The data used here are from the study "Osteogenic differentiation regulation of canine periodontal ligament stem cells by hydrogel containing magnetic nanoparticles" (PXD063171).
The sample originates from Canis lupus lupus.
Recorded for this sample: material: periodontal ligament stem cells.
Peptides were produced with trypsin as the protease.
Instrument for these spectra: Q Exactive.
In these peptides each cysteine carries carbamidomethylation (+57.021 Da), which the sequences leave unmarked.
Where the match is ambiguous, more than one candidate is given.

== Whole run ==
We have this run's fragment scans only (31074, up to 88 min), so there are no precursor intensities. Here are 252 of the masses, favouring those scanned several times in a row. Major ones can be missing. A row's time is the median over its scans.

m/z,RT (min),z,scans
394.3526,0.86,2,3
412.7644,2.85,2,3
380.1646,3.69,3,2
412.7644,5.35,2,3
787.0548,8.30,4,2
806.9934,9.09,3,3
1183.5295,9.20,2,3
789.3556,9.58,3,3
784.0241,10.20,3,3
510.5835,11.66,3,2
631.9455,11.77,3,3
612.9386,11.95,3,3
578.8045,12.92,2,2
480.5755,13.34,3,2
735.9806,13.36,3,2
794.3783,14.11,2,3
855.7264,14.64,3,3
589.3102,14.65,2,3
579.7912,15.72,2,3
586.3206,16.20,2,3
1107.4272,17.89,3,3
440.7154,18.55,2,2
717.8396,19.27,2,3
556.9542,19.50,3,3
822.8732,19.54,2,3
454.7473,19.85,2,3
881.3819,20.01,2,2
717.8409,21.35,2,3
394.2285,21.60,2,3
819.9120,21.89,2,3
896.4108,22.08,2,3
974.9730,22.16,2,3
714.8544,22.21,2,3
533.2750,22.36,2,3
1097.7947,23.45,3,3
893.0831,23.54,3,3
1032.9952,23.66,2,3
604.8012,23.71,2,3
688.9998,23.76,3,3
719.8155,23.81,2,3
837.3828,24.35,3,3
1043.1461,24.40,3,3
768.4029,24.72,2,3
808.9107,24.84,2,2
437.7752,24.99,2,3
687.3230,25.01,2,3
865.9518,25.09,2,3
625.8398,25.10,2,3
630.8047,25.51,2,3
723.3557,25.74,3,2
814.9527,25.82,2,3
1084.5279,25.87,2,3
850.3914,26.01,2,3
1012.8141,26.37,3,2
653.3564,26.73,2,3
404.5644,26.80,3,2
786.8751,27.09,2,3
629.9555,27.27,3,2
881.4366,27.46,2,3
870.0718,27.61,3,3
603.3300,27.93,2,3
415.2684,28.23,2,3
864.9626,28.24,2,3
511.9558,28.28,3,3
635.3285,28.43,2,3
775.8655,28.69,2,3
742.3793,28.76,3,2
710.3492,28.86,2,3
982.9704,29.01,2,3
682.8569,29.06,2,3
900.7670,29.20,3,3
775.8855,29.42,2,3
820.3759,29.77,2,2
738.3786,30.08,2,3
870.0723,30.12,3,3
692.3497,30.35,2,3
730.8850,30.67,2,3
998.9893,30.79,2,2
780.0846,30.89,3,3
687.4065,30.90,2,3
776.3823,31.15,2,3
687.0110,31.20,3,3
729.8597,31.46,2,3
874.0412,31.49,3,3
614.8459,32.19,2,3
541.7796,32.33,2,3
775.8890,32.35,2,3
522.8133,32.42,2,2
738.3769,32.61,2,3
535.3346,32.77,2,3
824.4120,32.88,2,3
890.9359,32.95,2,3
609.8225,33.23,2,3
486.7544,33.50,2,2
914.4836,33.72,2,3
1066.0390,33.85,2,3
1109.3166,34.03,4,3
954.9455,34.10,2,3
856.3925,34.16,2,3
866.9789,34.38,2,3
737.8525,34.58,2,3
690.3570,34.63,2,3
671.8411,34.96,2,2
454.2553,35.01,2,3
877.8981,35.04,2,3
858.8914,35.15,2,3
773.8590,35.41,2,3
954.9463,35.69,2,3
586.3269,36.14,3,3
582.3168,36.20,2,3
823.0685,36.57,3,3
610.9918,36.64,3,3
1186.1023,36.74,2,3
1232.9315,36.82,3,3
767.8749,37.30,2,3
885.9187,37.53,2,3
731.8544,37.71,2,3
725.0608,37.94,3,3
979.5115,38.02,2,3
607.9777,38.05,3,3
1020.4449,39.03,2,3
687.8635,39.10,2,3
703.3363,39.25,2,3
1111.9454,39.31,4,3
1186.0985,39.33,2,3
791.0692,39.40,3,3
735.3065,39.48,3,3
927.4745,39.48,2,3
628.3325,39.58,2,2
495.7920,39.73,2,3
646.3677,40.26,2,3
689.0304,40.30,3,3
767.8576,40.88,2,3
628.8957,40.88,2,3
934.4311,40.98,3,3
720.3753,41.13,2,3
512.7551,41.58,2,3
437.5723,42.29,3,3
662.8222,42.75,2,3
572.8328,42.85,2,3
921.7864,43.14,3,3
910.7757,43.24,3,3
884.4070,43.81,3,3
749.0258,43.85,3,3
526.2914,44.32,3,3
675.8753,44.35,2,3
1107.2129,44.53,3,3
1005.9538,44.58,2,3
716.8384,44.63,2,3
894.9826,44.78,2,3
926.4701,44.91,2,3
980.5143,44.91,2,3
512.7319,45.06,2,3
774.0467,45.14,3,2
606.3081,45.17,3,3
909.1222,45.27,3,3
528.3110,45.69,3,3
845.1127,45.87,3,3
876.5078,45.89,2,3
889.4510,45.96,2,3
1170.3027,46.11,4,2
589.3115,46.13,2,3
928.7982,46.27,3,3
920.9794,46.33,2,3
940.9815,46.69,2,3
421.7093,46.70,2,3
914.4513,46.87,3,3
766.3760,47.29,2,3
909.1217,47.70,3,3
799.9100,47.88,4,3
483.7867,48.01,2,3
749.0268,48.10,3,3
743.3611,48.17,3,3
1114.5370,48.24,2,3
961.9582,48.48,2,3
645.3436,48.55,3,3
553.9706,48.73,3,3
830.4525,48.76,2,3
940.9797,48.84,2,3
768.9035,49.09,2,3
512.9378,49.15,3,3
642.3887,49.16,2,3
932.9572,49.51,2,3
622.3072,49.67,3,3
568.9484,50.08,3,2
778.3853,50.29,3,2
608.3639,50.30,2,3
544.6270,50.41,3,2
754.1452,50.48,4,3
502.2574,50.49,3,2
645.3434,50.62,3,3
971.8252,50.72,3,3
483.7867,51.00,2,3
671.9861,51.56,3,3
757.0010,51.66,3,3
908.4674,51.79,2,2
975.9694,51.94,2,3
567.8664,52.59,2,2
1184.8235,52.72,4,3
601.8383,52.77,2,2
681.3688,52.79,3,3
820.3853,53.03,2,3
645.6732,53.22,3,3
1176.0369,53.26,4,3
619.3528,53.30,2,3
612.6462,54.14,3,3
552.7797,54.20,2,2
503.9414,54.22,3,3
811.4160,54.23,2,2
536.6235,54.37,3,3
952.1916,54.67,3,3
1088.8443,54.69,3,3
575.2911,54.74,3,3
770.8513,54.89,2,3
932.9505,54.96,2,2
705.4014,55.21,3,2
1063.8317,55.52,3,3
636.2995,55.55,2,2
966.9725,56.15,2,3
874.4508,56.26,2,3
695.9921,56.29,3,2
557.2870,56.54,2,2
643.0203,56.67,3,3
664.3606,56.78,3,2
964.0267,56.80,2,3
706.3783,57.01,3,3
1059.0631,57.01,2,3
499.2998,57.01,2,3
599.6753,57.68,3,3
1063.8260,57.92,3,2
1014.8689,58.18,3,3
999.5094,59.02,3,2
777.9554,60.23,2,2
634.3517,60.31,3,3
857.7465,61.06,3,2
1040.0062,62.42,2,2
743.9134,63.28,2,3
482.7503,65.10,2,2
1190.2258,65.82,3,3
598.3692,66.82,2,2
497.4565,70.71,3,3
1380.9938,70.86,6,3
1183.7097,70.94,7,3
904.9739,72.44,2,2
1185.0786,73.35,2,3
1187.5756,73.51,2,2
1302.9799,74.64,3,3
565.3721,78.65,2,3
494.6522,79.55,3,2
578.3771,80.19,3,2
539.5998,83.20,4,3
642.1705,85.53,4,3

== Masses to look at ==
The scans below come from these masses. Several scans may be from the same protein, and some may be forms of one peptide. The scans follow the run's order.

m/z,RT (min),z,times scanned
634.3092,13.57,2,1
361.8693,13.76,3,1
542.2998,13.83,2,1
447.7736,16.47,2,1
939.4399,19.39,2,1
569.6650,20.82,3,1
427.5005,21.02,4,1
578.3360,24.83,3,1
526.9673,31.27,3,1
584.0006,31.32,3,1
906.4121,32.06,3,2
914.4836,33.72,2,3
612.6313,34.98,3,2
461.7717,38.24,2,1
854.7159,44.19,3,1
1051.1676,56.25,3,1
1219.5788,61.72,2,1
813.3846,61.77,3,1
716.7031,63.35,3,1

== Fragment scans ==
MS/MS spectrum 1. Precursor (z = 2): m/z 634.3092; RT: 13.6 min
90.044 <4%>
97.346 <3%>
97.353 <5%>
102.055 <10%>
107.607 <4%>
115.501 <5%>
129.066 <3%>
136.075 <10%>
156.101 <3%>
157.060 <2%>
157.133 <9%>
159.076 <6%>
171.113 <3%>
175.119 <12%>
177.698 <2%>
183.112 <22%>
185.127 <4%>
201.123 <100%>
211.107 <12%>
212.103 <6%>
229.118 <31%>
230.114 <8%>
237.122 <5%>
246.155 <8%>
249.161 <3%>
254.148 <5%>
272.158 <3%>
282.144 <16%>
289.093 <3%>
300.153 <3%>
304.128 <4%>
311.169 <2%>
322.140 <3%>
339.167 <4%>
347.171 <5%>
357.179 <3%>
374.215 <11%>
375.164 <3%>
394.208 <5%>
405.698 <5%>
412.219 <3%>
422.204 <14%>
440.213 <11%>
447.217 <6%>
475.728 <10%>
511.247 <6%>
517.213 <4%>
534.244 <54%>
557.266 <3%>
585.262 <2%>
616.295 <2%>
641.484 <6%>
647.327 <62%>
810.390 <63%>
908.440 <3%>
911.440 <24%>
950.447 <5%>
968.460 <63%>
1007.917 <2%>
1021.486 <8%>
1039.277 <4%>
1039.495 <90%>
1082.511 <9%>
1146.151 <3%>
Peak annotations:
  102.055 a1
  129.066 int AG
  136.075 immonium Y
  159.076 int GT
  171.113 int VA
  175.119 y1
  201.123 a2
  211.107 b2-H2O
  212.103 int AGT-H2O
  229.118 b2
  230.114 int AGT
  246.155 y2
  272.158 a3
  282.144 b3-H2O
  289.093 int CQ
  300.153 b3
  304.128 int GTY-H2O
  322.140 int GTY
  339.167 b4-H2O
  357.179 b4
  374.215 y3
  405.698 y6²⁺
  440.213 b5-H2O
  447.217 y7-H2O²⁺
  475.728 y8-H2O²⁺
  511.247 y9-H2O²⁺
  517.213 y4-NH3
  534.244 y4
  647.327 y5
  810.390 y6
  911.440 y7
  950.447 y8-H2O
  968.460 y8
  1021.486 y9-H2O
  1039.495 y9
Call: EVAGTYLCQAR
How sure: 0.99
Competing matches: none
Protein: Intercellular adhesion molecule 1 (ICAM1, P33729)

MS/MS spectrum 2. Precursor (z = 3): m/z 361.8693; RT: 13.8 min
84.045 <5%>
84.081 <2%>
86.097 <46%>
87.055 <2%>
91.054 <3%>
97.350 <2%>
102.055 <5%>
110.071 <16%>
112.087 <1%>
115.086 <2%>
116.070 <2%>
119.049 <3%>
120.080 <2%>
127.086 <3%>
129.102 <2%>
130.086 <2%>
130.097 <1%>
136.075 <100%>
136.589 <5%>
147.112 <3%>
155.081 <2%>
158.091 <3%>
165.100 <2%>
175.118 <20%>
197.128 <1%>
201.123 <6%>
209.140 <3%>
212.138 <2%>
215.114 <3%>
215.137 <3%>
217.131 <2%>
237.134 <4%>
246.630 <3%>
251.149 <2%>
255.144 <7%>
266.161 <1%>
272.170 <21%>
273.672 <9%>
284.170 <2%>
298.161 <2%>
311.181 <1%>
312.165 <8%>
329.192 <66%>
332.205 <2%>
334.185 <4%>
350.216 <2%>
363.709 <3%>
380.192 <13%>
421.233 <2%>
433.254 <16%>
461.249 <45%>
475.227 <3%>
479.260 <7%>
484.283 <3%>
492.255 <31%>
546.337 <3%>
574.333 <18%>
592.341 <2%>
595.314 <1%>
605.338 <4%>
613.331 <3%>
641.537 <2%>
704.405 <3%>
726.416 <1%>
Peak annotations:
  84.045 immonium E-H2O
  86.097 immonium L/I
  102.055 a1
  110.071 immonium H
  112.087 immonium R-NH3
  127.086 int GP-CO
  136.075 immonium Y
  136.589 y2²⁺
  155.081 int GP
  158.091 y1-NH3
  165.100 y3²⁺
  175.118 y1
  209.140 int HV-CO
  215.137 a2
  237.134 int HV
  246.630 y4²⁺
  251.149 int LH
  255.144 y2-NH3
  272.170 y2
  311.181 y3-H2O
  312.165 y3-NH3
  329.192 y3
  350.216 int LHV
  380.192 b3
  421.233 y7²⁺
  461.249 b4-H2O
  475.227 y4-NH3
  479.260 b4
  492.255 y4
  574.333 b5-H2O
  592.341 b5
  605.338 y5
  704.405 y6
Call: ELHVLYGPR
How sure: 0.99
Competing matches: none
Protein: Intercellular adhesion molecule 1 (ICAM1, P33729)

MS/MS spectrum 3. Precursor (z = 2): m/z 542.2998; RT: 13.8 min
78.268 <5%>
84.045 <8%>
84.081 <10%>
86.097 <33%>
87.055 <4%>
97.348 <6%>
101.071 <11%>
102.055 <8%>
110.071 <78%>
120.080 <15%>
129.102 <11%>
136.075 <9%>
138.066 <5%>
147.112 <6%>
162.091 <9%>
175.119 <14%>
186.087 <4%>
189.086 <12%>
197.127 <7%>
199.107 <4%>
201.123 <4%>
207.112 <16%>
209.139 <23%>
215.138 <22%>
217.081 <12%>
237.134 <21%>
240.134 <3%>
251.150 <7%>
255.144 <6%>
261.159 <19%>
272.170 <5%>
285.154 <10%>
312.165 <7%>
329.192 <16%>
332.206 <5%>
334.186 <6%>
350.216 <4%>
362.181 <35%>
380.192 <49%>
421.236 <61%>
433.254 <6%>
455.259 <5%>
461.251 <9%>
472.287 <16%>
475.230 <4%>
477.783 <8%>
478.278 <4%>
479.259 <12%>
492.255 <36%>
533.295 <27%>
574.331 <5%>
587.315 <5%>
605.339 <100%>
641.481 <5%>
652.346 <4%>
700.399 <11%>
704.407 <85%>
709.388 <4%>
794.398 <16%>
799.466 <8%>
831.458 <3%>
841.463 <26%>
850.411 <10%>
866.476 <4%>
Same neutral mass as scan 2, at another charge and at about the same time. Shared peaks include that scan's b4, y1, y2, y3, y4, y5, y6 and y7²⁺.
Peak annotations:
  84.045 immonium E-H2O
  86.097 immonium L/I
  102.055 a1
  110.071 immonium H
  136.075 immonium Y
  175.119 y1
  209.139 int HV-CO
  215.138 a2
  237.134 int HV
  240.134 b4²⁺
  251.150 int LH
  255.144 y2-NH3
  272.170 y2
  312.165 y3-NH3
  329.192 y3
  350.216 int LHV
  362.181 b3-H2O
  380.192 b3
  421.236 y7²⁺
  461.251 b4-H2O
  475.230 y4-NH3
  477.783 y8²⁺
  479.259 b4
  492.255 y4
  533.295 parent-H2O²⁺
  574.331 b5-H2O
  605.339 y5
  704.407 y6
  841.463 y7
Call: ELHVLYGPR
How sure: 0.99
Competing matches: none
Protein: Intercellular adhesion molecule 1 (ICAM1, P33729)

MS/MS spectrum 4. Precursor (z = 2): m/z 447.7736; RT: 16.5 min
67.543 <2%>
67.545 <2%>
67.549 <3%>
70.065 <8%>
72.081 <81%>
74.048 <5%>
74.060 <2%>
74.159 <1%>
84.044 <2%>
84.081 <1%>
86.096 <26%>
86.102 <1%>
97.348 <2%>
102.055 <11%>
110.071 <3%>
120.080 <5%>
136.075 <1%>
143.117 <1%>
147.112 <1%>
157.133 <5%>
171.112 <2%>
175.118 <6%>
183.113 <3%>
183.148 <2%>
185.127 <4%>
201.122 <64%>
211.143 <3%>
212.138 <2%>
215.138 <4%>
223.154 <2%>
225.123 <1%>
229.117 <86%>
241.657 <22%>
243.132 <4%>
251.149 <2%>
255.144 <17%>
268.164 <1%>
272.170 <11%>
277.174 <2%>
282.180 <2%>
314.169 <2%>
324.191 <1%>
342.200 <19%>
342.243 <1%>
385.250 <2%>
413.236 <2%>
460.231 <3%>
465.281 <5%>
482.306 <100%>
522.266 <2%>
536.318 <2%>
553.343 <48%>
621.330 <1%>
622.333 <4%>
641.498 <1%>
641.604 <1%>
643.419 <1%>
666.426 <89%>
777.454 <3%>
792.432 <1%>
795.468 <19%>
Peak annotations:
  70.065 immonium P
  72.081 immonium V
  84.044 immonium E-H2O
  86.096 immonium L/I
  102.055 immonium E
  157.133 int LA-CO
  175.118 y1
  183.148 int PL-CO
  185.127 int LA
  201.122 a2
  211.143 int PL
  215.138 int EL-CO
  225.123 int EL-H2O
  229.117 b2
  241.657 y4²⁺
  243.132 int EL
  255.144 y2-NH3
  272.170 y2
  277.174 y5²⁺
  282.180 int LAP
  314.169 int ELA
  324.191 b3-H2O
  342.200 b3
  385.250 y3
  413.236 b4
  465.281 y4-NH3
  482.306 y4
  536.318 y5-NH3
  553.343 y5
  666.426 y6
  777.454 y7-H2O
  795.468 y7
Call: VELAPLPR
How sure: 0.99
Competing matches: none
Protein: Intercellular adhesion molecule 1 (ICAM1, P33729)

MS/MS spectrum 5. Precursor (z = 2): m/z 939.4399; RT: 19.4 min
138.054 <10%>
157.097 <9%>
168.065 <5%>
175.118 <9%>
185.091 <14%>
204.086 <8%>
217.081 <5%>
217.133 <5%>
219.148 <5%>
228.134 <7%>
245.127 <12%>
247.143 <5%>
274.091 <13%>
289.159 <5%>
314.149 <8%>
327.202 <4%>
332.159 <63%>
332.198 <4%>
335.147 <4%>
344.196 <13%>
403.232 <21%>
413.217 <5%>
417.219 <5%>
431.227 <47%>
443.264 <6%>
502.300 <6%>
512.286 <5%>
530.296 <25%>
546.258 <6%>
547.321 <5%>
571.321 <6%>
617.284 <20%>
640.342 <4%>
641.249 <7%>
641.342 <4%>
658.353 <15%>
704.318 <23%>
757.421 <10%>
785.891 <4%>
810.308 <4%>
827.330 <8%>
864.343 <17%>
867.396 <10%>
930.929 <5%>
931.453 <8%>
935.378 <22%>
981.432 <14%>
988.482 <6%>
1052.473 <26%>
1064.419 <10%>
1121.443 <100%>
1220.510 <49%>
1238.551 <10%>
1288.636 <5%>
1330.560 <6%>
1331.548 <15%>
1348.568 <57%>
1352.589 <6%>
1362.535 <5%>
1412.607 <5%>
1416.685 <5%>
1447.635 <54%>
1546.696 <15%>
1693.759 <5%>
Peak annotations:
  157.097 a2
  175.118 y1
  185.091 b2
  217.133 int PF-CO
  219.148 int FV-CO
  228.134 int VQ
  245.127 int PF
  247.143 int FV
  314.149 b3-H2O
  327.202 int VVQ
  332.159 b3
  335.147 y2
  344.196 int PFV
  403.232 a4
  413.217 b4-H2O
  431.227 b4
  443.264 int PFVV
  502.300 a5
  512.286 b5-H2O
  530.296 b5
  571.321 int PFVVQ
  617.284 y5
  640.342 b6-H2O
  658.353 b6
  704.318 y6
  757.421 b7
  864.343 y7
  935.378 y8
  1064.419 y9
  1121.443 y10
  1220.510 y11
  1330.560 y12-H2O
  1331.548 y12-NH3
  1348.568 y12
  1447.635 y13
  1546.696 y14
  1693.759 y15
Call: SPFVVQVGEACSPNACR
How sure: 0.99
Competing matches: none
Protein: Filamin B (FLNB, A0A8C0PEU4)

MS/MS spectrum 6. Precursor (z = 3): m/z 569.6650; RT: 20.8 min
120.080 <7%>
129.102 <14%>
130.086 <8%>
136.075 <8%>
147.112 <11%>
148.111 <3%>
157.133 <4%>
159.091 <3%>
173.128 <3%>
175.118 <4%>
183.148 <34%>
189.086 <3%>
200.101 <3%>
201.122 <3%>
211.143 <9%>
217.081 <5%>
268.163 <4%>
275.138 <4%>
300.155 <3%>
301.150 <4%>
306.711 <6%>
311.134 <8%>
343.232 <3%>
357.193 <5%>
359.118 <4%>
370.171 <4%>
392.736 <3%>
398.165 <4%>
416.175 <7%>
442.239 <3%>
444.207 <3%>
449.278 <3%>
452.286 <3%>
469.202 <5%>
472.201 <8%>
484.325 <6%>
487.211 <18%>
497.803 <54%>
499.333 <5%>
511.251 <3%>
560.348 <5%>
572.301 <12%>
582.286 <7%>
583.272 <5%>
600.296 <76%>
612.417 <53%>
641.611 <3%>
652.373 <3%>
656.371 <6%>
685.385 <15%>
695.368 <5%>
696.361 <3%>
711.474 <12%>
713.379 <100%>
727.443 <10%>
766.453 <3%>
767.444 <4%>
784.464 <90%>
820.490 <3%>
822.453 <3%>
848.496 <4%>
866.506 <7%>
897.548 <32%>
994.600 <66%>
Peak annotations:
  129.102 y1-H2O
  130.086 y1-NH3
  147.112 y1
  183.148 int LP-CO
  211.143 int LP
  268.163 int PIG
  300.155 int DAL
  301.150 b3
  306.711 y5²⁺
  343.232 y3
  357.193 b7²⁺
  359.118 int GDDA
  392.736 y7²⁺
  398.165 b4-H2O
  416.175 b4
  442.239 int GDLR
  449.278 y8²⁺
  469.202 b5-H2O
  487.211 b5
  497.803 y9²⁺
  499.333 y4
  572.301 a6
  582.286 b6-H2O
  583.272 b6-NH3
  600.296 b6
  612.417 y5
  652.373 int PIGDLR
  685.385 a7
  695.368 b7-H2O
  713.379 b7
  727.443 y6
  766.453 y7-H2O
  767.444 y7-NH3
  784.464 y7
  897.548 y8
  994.600 y9
Call: KGDDALLPIGDLRPVK
How sure: 0.99
Competing matches: none
Protein: Intercellular adhesion molecule 1 (ICAM1, P33729)

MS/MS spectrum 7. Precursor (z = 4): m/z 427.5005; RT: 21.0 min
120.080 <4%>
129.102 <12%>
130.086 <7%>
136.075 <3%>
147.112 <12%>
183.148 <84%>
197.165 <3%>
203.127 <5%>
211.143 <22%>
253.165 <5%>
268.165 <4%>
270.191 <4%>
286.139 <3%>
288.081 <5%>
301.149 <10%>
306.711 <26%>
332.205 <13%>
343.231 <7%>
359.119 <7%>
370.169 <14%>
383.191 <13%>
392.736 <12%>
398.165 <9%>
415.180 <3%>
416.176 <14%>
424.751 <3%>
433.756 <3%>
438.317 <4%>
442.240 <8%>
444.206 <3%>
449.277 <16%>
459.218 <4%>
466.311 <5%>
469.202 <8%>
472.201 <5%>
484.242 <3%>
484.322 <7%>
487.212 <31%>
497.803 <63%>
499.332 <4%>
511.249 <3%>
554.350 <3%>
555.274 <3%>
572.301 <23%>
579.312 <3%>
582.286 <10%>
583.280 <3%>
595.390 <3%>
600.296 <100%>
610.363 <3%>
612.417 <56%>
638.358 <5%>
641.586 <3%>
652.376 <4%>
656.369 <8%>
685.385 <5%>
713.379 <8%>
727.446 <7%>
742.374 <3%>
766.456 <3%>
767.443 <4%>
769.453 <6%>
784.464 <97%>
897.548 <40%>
The same neutral mass as scan 6, in a different charge state and at about the same time. Recurring here: that scan's y5, y5²⁺, y6, y7, y7²⁺, y8, y8²⁺ and y9²⁺.
Peak annotations:
  129.102 y1-H2O
  130.086 y1-NH3
  147.112 y1
  183.148 int LP-CO
  211.143 int LP
  268.165 int PIG
  270.191 int LR
  286.139 int IGD
  288.081 int GDD
  301.149 b3
  306.711 y5²⁺
  332.205 y9³⁺
  343.231 y3
  359.119 int GDDA
  383.191 int PIGD
  392.736 y7²⁺
  398.165 b4-H2O
  415.180 int DDAL
  416.176 b4
  442.240 int GDLR
  449.277 y8²⁺
  459.218 a5
  466.311 int LRPV
  469.202 b5-H2O
  487.212 b5
  497.803 y9²⁺
  499.332 y4
  554.350 y10²⁺
  572.301 a6
  582.286 b6-H2O
  595.390 y5-NH3
  600.296 b6
  612.417 y5
  652.376 int PIGDLR
  685.385 a7
  713.379 b7
  727.446 y6
  766.456 y7-H2O
  767.443 y7-NH3
  784.464 y7
  897.548 y8
Call: KGDDALLPIGDLRPVK
How sure: 0.99
Competing matches: none
Protein: Intercellular adhesion molecule 1 (ICAM1, P33729)

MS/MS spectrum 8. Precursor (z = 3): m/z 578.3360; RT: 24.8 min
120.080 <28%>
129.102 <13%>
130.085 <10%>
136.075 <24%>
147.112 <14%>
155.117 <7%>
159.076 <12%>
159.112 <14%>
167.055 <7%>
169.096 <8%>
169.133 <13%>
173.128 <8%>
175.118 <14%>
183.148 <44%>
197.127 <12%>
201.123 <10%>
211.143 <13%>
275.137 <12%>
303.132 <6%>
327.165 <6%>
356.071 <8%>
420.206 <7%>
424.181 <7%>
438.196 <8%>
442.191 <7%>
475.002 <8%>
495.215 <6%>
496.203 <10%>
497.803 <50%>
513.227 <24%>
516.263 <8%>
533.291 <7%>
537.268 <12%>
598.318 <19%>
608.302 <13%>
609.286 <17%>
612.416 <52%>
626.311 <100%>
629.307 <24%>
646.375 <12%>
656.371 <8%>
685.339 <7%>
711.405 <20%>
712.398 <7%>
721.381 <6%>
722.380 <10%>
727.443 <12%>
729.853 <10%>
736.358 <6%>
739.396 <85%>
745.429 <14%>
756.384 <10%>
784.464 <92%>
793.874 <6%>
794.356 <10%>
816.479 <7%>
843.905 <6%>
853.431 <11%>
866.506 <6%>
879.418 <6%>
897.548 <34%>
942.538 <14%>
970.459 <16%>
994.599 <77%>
Against scan 6, this peptide measures about 26.01 Da heavier. The peaks in common include that scan's y1, y5, y6, y7, y8, y9 and y9²⁺. Shifted by that mass: that scan's b3 to 327.165, b4 to 442.191, b5 to 513.227, b6 to 626.311, b7 to 739.396.
Peak annotations:
  129.102 y1-H2O
  130.085 y1-NH3
  147.112 y1
  155.117 b1
  169.133 int PV-CO
  183.148 int LP-CO
  197.127 int PV
  211.143 int LP
  327.165 b3
  424.181 b4-H2O
  442.191 b4
  495.215 b5-H2O
  496.203 b5-NH3
  497.803 y9²⁺
  513.227 b5
  598.318 a6
  608.302 b6-H2O
  609.286 b6-NH3
  612.416 y5
  626.311 b6
  711.405 a7
  721.381 b7-H2O
  727.443 y6
  739.396 b7
  784.464 y7
  897.548 y8
  994.599 y9
Call: [Delta:H(2)C(2)]-KGDDALLPIGDLRPVK
How sure: 0.85
Competing matches: none
Protein: Intercellular adhesion molecule 1 (ICAM1, P33729)

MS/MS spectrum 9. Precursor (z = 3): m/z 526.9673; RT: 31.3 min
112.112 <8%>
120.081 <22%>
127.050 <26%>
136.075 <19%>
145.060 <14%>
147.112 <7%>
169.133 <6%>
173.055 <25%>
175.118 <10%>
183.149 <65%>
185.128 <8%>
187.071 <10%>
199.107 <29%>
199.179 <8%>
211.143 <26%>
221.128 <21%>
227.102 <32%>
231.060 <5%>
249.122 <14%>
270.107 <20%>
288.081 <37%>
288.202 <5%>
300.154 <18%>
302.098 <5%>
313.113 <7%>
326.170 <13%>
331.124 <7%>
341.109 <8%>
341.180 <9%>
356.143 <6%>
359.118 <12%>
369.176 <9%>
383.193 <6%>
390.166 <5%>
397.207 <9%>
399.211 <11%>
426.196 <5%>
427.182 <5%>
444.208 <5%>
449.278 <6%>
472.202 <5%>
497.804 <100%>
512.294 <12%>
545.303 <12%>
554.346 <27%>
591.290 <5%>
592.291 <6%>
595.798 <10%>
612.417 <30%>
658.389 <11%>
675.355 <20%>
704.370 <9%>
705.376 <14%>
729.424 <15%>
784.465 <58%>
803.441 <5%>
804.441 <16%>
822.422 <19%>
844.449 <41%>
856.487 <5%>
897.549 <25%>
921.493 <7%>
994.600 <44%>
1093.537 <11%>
Compared with scan 7, the neutral mass is about 128.09 Da lighter. Shared peaks include scan 7's y1, y5, y7, y8, y8²⁺, y9²⁺ and y10²⁺. Shifted by that mass: that scan's b3 to 173.055 (b2 here), b4 to 288.081 (b3 here), b5 to 359.118 (b4 here), b6 to 472.202 (b5 here).
Peak annotations:
  145.060 a2
  147.112 y1
  173.055 b2
  288.081 b3
  300.154 int DAL
  302.098 int DDA
  331.124 a4
  341.109 b4-H2O
  359.118 b4
  383.193 int PIGD
  444.208 a5
  449.278 y8²⁺
  472.202 b5
  497.804 y9²⁺
  554.346 y10²⁺
  612.417 y5
  784.465 y7
  897.549 y8
  994.600 y9
Call: GDDALLPIGDLRPVK
How sure: 0.99
Competing matches: none
Protein: Intercellular adhesion molecule 1 (ICAM1, P33729)

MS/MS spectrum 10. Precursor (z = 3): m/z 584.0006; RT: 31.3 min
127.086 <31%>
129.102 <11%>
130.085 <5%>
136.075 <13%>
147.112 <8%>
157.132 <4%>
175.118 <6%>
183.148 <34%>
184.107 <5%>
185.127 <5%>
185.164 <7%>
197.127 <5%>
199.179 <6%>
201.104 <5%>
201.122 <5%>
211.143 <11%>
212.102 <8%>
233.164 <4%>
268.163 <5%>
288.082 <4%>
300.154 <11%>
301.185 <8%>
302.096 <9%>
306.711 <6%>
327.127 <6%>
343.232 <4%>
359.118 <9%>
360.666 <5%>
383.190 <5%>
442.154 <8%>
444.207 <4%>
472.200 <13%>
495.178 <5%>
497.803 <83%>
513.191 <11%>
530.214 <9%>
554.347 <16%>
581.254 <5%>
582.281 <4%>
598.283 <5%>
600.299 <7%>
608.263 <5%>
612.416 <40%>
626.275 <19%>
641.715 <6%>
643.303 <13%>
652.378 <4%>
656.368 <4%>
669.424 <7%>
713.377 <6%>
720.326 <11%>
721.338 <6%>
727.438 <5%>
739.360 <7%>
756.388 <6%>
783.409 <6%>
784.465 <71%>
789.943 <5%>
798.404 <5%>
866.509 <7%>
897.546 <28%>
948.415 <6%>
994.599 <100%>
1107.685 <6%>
Against scan 6, this peptide measures about 43.01 Da heavier. Shared peaks include that scan's y3, y5, y5²⁺, y6, y7, y8, y9 and y9²⁺. Shifted by that mass: scan 6's b5 to 530.214, b6 to 643.303, b7 to 756.388.
Peak annotations:
  129.102 y1-H2O
  130.085 y1-NH3
  147.112 y1
  157.132 int AL-CO
  183.148 int LP-CO
  185.127 int AL
  197.127 int PV
  211.143 int LP
  212.102 b2-NH3
  268.163 int PIG
  288.082 int GDD
  300.154 int DAL
  302.096 int DDA
  306.711 y5²⁺
  327.127 b3-NH3
  343.232 y3
  359.118 int GDDA
  383.190 int PIGD
  442.154 b4-NH3
  497.803 y9²⁺
  513.191 b5-NH3
  530.214 b5
  554.347 y10²⁺
  612.416 y5
  626.275 b6-NH3
  643.303 b6
  652.378 int PIGDLR
  727.438 y6
  739.360 b7-NH3
  756.388 b7
  784.465 y7
  789.943 y15²⁺
  897.546 y8
  994.599 y9
  1107.685 y10
Call: [Carbamyl]-KGDDALLPIGDLRPVK
How sure: 0.85
Competing matches: none
Protein: Intercellular adhesion molecule 1 (ICAM1, P33729)

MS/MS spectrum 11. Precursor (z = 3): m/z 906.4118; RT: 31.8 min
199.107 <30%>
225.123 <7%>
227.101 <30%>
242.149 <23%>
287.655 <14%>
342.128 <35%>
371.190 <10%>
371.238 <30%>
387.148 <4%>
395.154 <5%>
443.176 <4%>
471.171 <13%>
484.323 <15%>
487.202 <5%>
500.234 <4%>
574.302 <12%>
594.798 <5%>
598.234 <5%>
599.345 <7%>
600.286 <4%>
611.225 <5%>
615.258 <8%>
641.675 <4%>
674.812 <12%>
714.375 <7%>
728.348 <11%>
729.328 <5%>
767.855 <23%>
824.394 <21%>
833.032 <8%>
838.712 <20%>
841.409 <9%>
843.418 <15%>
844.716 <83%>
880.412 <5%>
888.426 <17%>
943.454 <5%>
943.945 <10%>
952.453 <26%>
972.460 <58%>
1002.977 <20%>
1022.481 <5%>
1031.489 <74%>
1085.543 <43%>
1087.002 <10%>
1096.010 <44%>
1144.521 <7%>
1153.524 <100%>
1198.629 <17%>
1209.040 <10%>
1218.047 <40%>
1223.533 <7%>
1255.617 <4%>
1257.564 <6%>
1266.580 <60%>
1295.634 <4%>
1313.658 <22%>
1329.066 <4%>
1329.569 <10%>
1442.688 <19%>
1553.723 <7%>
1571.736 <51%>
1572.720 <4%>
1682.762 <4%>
Peak annotations:
  199.107 int PE-CO
  227.101 int PE
  242.149 int QL
  287.655 y4²⁺
  342.128 int PED
  395.154 b4-NH3
  471.171 int PEDE
  574.302 y4
  594.798 y10²⁺
  674.812 y11²⁺
  728.348 y6-H2O
  729.328 y6-NH3
  767.855 y12²⁺
  824.394 y13²⁺
  844.716 y21³⁺
  888.426 y14²⁺
  943.454 y8-NH3
  943.945 y15-NH3²⁺
  952.453 y15²⁺
  1002.977 y16²⁺
  1022.481 y17-H2O²⁺
  1031.489 y17²⁺
  1087.002 y18-H2O²⁺
  1096.010 y18²⁺
  1144.521 y19-H2O²⁺
  1153.524 y19²⁺
  1209.040 y20-H2O²⁺
  1218.047 y20²⁺
  1257.564 y21-H2O²⁺
  1266.580 y21²⁺
Call: ANPEDEGTQQLWCEVTLGDENRR
How sure: 0.99
Competing matches: none
Protein: Intercellular adhesion molecule 1 (ICAM1, P33729)

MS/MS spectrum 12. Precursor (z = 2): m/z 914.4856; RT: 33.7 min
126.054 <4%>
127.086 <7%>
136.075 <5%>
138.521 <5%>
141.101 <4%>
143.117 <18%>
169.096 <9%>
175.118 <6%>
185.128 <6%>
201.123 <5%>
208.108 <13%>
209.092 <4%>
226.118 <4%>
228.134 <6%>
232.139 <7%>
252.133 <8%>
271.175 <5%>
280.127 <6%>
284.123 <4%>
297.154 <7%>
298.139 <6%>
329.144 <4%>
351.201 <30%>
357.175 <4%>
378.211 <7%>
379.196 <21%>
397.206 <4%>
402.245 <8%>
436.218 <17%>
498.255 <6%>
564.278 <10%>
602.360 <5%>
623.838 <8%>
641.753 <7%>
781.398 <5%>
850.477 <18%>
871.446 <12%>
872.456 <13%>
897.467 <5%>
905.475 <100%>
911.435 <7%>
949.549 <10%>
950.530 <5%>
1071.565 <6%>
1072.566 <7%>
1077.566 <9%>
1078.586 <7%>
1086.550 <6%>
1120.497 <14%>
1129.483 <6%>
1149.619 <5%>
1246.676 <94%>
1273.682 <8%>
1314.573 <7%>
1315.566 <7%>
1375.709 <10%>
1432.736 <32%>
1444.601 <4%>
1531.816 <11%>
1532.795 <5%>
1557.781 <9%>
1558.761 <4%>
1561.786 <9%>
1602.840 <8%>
Peak annotations:
  141.101 int PA-CO
  169.096 int PA
  175.118 y1
  201.123 int VT
  208.108 b2-H2O
  209.092 b2-NH3
  226.118 b2
  228.134 int AVG
  232.139 y2
  280.127 b3-NH3
  284.123 int GEP
  297.154 b3
  298.139 int EPA
  357.175 int AVGE
  378.211 b4-H2O
  379.196 b4-NH3
  397.206 int PAEV
  402.245 y4
  436.218 b5-NH3
  498.255 int PAEVT
  564.278 b6-H2O
  602.360 y6
  623.838 y12²⁺
  850.477 y8
  905.475 parent-H2O²⁺
  949.549 y9
  1078.586 y10
  1149.619 y11
  1246.676 y12
  1375.709 y13
  1432.736 y14
  1531.816 y15
  1602.840 y16
Call: QPAVGEPAEVTFTVAVGR
How sure: 0.99
Competing matches: none
Protein: Intercellular adhesion molecule 1 (ICAM1, P33729)

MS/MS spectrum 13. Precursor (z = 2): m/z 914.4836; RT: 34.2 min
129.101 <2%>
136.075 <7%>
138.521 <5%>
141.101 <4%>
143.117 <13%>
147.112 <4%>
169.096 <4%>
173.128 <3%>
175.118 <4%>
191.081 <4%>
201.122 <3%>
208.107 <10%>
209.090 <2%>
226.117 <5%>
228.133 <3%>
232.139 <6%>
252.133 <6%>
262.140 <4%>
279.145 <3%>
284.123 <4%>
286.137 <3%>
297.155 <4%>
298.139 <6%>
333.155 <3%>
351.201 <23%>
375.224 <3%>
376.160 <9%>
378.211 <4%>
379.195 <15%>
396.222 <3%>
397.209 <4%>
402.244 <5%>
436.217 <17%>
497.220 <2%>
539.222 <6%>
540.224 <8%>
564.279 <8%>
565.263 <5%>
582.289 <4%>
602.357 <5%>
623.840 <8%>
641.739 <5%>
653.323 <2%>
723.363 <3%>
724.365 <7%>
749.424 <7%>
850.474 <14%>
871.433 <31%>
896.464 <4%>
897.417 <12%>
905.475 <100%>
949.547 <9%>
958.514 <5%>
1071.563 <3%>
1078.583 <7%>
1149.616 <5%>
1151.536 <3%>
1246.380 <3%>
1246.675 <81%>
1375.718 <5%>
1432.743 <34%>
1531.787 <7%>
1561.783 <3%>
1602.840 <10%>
Same precursor as scan 12. The peaks in common include that scan's y10, y11, y12, y12²⁺, y13, y14, y15 and y16.
Peak annotations:
  141.101 int PA-CO
  169.096 int PA
  173.128 int VT-CO
  175.118 y1
  201.122 int VT
  208.107 b2-H2O
  209.090 b2-NH3
  226.117 b2
  228.133 int AVG
  232.139 y2
  279.145 b3-H2O
  284.123 int GEP
  286.137 int VGE
  297.155 b3
  298.139 int EPA
  378.211 b4-H2O
  379.195 b4-NH3
  396.222 b4
  397.209 int PAEV
  402.244 y4
  436.217 b5-NH3
  564.279 b6-H2O
  565.263 b6-NH3
  582.289 b6
  602.357 y6
  623.840 y12²⁺
  749.424 y7
  850.474 y8
  905.475 parent-H2O²⁺
  949.547 y9
  1078.583 y10
  1149.616 y11
  1246.675 y12
  1375.718 y13
  1432.743 y14
  1531.787 y15
  1602.840 y16
Call: QPAVGEPAEVTFTVAVGR
How sure: 0.99
Competing matches: none
Protein: Intercellular adhesion molecule 1 (ICAM1, P33729)

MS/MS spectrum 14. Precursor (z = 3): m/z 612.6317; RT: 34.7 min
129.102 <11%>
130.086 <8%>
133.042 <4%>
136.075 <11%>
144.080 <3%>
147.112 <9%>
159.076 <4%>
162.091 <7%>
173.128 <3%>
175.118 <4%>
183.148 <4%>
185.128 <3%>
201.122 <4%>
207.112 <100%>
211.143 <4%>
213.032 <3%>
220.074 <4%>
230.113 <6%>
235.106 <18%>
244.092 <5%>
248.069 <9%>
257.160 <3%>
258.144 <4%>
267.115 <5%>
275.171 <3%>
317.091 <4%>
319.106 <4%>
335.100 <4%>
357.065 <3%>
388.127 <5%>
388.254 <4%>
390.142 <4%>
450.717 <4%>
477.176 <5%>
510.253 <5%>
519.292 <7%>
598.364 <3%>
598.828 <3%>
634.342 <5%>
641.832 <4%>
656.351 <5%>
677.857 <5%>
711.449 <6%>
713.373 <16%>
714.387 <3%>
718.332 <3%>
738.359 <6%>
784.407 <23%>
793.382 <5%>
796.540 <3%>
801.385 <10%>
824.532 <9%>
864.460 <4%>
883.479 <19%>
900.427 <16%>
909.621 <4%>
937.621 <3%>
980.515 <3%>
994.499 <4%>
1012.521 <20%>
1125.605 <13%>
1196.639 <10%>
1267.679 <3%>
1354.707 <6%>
Peak annotations:
  129.102 y1-H2O
  130.086 y1-NH3
  133.042 immonium C(cam)
  147.112 y1
  159.076 int SA
  185.128 int AL
  207.112 a2
  220.074 int SC-CO
  230.113 int SAA
  235.106 b2
  248.069 int SC
  257.160 y2-H2O
  258.144 y2-NH3
  275.171 y2
  317.091 int SCS-H2O
  319.106 int CSA
  335.100 int SCS
  388.254 y3
  390.142 int CSAA
  519.292 y4
  598.828 y11²⁺
  634.342 y12²⁺
  656.351 y5
  677.857 y13²⁺
  713.373 y6
  784.407 y7
  801.385 y15²⁺
  883.479 y8
  1012.521 y9
  1125.605 y10
  1196.639 y11
  1267.679 y12
  1354.707 y13
Call: SFSCSAALEVAGHMLQK
How sure: 0.99
Competing matches: none
Protein: Intercellular adhesion molecule 1 (ICAM1, P33729)

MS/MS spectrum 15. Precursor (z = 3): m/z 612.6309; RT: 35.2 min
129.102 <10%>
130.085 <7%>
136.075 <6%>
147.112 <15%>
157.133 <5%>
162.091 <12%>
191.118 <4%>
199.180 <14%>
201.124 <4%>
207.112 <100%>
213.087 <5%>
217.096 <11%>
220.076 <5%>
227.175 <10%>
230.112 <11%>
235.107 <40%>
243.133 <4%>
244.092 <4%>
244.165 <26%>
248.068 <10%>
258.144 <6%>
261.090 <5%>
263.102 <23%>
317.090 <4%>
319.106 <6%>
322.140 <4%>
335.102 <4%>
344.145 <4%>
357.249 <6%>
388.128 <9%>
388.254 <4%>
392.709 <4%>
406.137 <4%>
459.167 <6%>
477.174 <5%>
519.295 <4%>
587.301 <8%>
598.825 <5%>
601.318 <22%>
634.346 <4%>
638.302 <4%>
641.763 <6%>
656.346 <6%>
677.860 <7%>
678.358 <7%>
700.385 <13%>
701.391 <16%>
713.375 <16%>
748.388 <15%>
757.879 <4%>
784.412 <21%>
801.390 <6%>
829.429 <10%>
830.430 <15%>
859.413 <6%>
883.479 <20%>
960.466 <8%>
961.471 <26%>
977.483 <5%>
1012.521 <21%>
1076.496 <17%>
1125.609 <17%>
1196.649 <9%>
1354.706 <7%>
The same precursor as scan 14. Recurring here: that scan's y9, y10, y11, y11²⁺, y12²⁺, y13, y13²⁺ and y15²⁺.
Peak annotations:
  129.102 y1-H2O
  130.085 y1-NH3
  147.112 y1
  207.112 a2
  217.096 b2-H2O
  220.076 int SC-CO
  230.112 int SAA
  235.107 b2
  243.133 int LE
  248.068 int SC
  258.144 y2-NH3
  317.090 int SCS-H2O
  319.106 int CSA
  322.140 b3
  335.102 int SCS
  388.254 y3
  392.709 y7²⁺
  406.137 int SCSA
  519.295 y4
  598.825 y11²⁺
  634.346 y12²⁺
  656.346 y5
  677.860 y13²⁺
  678.358 y13²⁺ iso1
  713.375 y6
  757.879 y14²⁺
  784.412 y7
  801.390 y15²⁺
  883.479 y8
  1012.521 y9
  1125.609 y10
  1196.649 y11
  1354.706 y13
Call: SFSCSAALEVAGHMLQK
How sure: 0.99
Competing matches: none
Protein: Intercellular adhesion molecule 1 (ICAM1, P33729)

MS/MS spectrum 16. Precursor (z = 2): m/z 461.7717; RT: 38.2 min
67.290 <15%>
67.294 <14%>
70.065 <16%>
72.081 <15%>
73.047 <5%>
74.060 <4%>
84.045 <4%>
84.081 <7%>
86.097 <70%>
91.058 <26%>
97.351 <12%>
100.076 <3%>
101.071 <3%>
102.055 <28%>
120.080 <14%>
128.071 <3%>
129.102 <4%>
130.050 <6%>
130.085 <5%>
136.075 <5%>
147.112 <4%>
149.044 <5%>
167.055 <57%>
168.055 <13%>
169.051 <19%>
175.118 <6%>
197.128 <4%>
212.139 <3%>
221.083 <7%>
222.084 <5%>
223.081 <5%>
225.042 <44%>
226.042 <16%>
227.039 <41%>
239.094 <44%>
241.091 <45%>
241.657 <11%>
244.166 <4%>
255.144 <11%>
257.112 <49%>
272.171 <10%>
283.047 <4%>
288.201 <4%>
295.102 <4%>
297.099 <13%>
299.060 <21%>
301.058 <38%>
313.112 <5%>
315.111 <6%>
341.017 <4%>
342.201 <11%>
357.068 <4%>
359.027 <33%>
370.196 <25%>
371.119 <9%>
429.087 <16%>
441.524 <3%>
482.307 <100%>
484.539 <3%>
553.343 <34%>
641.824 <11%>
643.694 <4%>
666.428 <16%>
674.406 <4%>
Relative to scan 4, the neutral mass is about 28.00 Da heavier. Recurring here: scan 4's y1, y2, y4, y4²⁺, y5 and y6. Moved by the same mass: that scan's b2 to 257.112, b3 to 370.196.
Peak annotations:
  70.065 immonium P
  72.081 immonium V
  84.045 immonium E-H2O
  86.097 immonium L/I
  100.076 a1
  102.055 immonium E
  128.071 b1
  175.118 y1
  241.657 y4²⁺
  255.144 y2-NH3
  257.112 b2
  272.171 y2
  342.201 a3
  370.196 b3
  482.307 y4
  553.343 y5
  666.428 y6
Call: [Formyl]-VELAPLPR
How sure: 0.85
Competing matches: none
Protein: Intercellular adhesion molecule 1 (ICAM1, P33729)

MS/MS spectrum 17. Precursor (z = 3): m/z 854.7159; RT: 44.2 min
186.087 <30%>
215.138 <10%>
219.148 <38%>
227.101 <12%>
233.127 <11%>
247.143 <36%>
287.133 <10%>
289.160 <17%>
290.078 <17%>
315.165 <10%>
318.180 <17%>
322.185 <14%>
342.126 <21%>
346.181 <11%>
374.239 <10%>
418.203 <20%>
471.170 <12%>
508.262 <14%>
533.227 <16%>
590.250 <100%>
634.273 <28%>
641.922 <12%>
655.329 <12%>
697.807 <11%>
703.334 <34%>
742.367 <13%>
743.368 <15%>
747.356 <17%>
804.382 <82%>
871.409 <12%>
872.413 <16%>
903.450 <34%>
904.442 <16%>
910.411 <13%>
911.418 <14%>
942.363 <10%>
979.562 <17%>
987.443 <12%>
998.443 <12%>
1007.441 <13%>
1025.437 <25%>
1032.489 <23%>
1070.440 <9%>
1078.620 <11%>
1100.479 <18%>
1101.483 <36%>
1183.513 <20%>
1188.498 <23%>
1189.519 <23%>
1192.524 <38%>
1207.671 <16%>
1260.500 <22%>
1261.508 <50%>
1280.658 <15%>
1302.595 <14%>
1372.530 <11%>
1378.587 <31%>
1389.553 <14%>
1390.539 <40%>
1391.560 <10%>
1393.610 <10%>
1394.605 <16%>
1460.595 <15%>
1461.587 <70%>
Peak annotations:
  186.087 b2
  287.133 int GTQ
  289.160 y2
  342.126 int PED
  418.203 y3
  471.170 int PEDE
  533.227 y4
  590.250 y5
  703.334 y6
  804.382 y7
  903.450 y8
  942.363 b9
  1032.489 y9
  1070.440 b10
  1183.513 b11
  1192.524 y10
  1378.587 y11
Call: ANPEDEGTQQLWCEVTLGDENR with an M+1 precursor
How sure: 0.99
Competing matches: none
Protein: Intercellular adhesion molecule 1 (ICAM1, P33729)

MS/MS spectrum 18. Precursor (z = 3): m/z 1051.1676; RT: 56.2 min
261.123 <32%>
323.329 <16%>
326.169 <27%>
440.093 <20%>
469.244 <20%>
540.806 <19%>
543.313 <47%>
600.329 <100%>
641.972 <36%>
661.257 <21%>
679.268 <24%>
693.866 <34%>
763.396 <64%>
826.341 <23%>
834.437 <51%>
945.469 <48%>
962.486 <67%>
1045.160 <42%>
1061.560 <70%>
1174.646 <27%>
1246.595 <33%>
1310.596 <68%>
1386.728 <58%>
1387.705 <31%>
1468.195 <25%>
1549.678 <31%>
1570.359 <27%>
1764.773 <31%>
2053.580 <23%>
Peak annotations:
  261.123 int PY
  326.169 int PDL
  543.313 y5
  600.329 y6
  661.257 b6-H2O
  679.268 b6
  693.866 y13²⁺
  763.396 y7
  826.341 b7
  834.437 y8
  945.469 y9-NH3
  962.486 y9
  1045.160 parent-NH3³⁺
  1061.560 y10
  1174.646 y11
  1386.728 y13
  1764.773 b16
Call: ESPYMAFIHPAAGDYNPDLVQAYGPGLEK with an M+1 precursor
How sure: 0.80
Competing matches: ESPYMAFIHPAAGDYN[Deamidated]PDLVQAYGPGLEK, probability 0.10
The extra dalton could be deamidation or an isotope peak.
Protein: Filamin B (FLNB, A0A8C0PEU4)

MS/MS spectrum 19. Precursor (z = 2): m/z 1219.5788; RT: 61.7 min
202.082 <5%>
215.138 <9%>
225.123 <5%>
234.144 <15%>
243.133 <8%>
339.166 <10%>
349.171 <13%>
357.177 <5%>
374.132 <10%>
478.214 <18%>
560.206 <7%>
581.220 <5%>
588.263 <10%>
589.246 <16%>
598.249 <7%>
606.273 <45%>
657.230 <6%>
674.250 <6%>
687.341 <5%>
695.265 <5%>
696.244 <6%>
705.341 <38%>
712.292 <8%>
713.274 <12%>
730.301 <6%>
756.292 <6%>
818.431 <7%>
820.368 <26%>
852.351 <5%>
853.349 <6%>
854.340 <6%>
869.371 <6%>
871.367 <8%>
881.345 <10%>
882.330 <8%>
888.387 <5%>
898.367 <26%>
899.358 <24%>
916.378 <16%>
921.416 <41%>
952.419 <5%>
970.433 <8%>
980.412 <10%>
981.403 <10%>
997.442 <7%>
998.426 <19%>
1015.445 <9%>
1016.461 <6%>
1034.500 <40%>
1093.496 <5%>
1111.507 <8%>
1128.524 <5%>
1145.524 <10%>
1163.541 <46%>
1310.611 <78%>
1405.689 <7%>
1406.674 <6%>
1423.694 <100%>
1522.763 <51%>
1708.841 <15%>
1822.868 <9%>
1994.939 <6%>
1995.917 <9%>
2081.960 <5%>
Peak annotations:
  202.082 int NS
  215.138 a2
  225.123 b2-H2O
  234.144 y2
  243.133 b2
  339.166 b3-H2O
  349.171 y3
  357.177 b3
  374.132 int NSGD
  478.214 y4
  588.263 y5-H2O
  589.246 y5-NH3
  598.249 b6-H2O
  606.273 y5
  705.341 y6
  712.292 b7-H2O
  713.274 b7-NH3
  730.301 b7
  820.368 y7
  888.387 a8
  898.367 b8-H2O
  899.358 b8-NH3
  916.378 b8
  921.416 y8
  997.442 b9-H2O
  998.426 b9-NH3
  1015.445 b9
  1034.500 y9
  1111.507 b10-NH3
  1128.524 b10
  1145.524 y10-H2O
  1163.541 y10
  1310.611 y11
  1405.689 y12-H2O
  1406.674 y12-NH3
  1423.694 y12
  1522.763 y13
  1708.841 y14
  1994.939 y17
  2081.960 y18
Call: ELNSGDNWVLFELTDVQEDSK
How sure: 0.90
Competing matches: none
Protein: a variant or close relative of Intercellular adhesion molecule 1 (ICAM1, P33729)

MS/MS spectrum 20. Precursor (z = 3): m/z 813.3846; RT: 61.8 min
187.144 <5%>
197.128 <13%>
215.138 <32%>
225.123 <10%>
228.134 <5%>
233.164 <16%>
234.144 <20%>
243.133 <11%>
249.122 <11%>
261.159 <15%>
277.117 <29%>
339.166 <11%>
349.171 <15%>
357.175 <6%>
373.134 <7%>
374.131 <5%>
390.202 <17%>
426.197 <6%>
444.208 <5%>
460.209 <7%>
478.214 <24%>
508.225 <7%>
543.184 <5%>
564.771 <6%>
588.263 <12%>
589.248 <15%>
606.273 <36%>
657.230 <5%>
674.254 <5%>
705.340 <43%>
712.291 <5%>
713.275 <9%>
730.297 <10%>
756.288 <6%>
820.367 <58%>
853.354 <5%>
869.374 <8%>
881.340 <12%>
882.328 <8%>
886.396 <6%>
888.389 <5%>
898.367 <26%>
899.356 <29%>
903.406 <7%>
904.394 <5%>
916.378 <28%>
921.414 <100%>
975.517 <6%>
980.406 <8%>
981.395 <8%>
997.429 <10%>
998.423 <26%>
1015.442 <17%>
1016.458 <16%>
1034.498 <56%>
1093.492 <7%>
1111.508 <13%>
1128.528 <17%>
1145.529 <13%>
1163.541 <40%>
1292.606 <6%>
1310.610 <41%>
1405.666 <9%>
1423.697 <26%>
Same neutral mass as scan 19, at another charge and at about the same time. Shared peaks include scan 19's y5, y6, y7, y8, y9, y10, y11 and y12.
Peak annotations:
  215.138 a2
  225.123 b2-H2O
  228.134 int LN
  233.164 int LF-CO
  234.144 y2
  243.133 b2
  249.122 int FE-CO
  261.159 int LF
  277.117 int FE
  339.166 b3-H2O
  349.171 y3
  357.175 b3
  373.134 int QED
  374.131 int NSGD
  390.202 int LFE
  426.197 b4-H2O
  444.208 b4
  478.214 y4
  588.263 y5-H2O
  589.248 y5-NH3
  606.273 y5
  705.340 y6
  712.291 b7-H2O
  713.275 b7-NH3
  730.297 b7
  820.367 y7
  898.367 b8-H2O
  899.356 b8-NH3
  903.406 y8-H2O
  904.394 y8-NH3
  916.378 b8
  921.414 y8
  997.429 b9-H2O
  998.423 b9-NH3
  1015.442 b9
  1034.498 y9
  1111.508 b10-NH3
  1128.528 b10
  1145.529 y10-H2O
  1163.541 y10
  1292.606 y11-H2O
  1310.610 y11
  1423.697 y12
Call: ELNSGDNWVLFELTDVQEDSK
How sure: 0.99
Competing matches: none
Protein: a variant or close relative of Intercellular adhesion molecule 1 (ICAM1, P33729)

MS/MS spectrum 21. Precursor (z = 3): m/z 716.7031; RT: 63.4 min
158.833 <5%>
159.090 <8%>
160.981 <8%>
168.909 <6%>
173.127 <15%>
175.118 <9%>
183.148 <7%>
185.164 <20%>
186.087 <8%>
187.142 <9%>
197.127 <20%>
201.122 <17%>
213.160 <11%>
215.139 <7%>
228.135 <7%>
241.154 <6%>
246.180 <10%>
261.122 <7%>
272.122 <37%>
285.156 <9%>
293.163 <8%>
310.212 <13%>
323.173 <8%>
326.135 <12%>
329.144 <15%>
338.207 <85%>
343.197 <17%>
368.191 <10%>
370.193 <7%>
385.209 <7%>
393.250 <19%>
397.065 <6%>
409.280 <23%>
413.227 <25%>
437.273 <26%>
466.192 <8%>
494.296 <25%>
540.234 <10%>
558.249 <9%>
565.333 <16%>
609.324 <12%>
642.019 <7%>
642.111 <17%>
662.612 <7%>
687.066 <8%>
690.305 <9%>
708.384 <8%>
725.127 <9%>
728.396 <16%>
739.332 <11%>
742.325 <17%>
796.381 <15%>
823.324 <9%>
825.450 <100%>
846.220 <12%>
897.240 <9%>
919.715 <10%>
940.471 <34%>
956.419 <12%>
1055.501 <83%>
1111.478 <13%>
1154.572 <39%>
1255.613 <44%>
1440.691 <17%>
Peak annotations: none
Call: unknown

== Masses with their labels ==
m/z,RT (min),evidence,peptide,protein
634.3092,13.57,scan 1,EVAGTYLCQAR,ICAM1
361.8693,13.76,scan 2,ELHVLYGPR,ICAM1
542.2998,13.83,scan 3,ELHVLYGPR,ICAM1
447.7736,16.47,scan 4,VELAPLPR,ICAM1
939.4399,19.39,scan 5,SPFVVQVGEACSPNACR,FLNB
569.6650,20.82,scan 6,KGDDALLPIGDLRPVK,ICAM1
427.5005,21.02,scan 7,KGDDALLPIGDLRPVK,ICAM1
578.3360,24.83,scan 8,[Delta:H(2)C(2)]-KGDDALLPIGDLRPVK,ICAM1
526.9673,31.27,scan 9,GDDALLPIGDLRPVK,ICAM1
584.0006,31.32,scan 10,[Carbamyl]-KGDDALLPIGDLRPVK,ICAM1
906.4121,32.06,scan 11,ANPEDEGTQQLWCEVTLGDENRR,ICAM1
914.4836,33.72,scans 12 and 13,QPAVGEPAEVTFTVAVGR,ICAM1
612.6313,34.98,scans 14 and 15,SFSCSAALEVAGHMLQK,ICAM1
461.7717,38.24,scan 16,[Formyl]-VELAPLPR,ICAM1
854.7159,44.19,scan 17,ANPEDEGTQQLWCEVTLGDENR with an M+1 precursor,ICAM1
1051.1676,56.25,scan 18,ESPYMAFIHPAAGDYNPDLVQAYGPGLEK with an M+1 precursor (uncertain),FLNB
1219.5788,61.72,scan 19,ELNSGDNWVLFELTDVQEDSK,a variant or close relative of ICAM1
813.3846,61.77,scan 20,ELNSGDNWVLFELTDVQEDSK,a variant or close relative of ICAM1
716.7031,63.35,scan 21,unknown,-

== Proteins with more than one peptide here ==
- Scans 1, 2, 3, 4, 6, 7, 8, 9, 10, 11, 12, 13, 14, 15, 16, 17, 19 and 20: 10 peptides of Intercellular adhesion molecule 1 (ICAM1, P33729) or of its close relatives.
- Scans 5 and 18: 2 peptides of Filamin B (FLNB, A0A8C0PEU4). These scans cover residues 440-456 and 629-657 of its 2633 residues.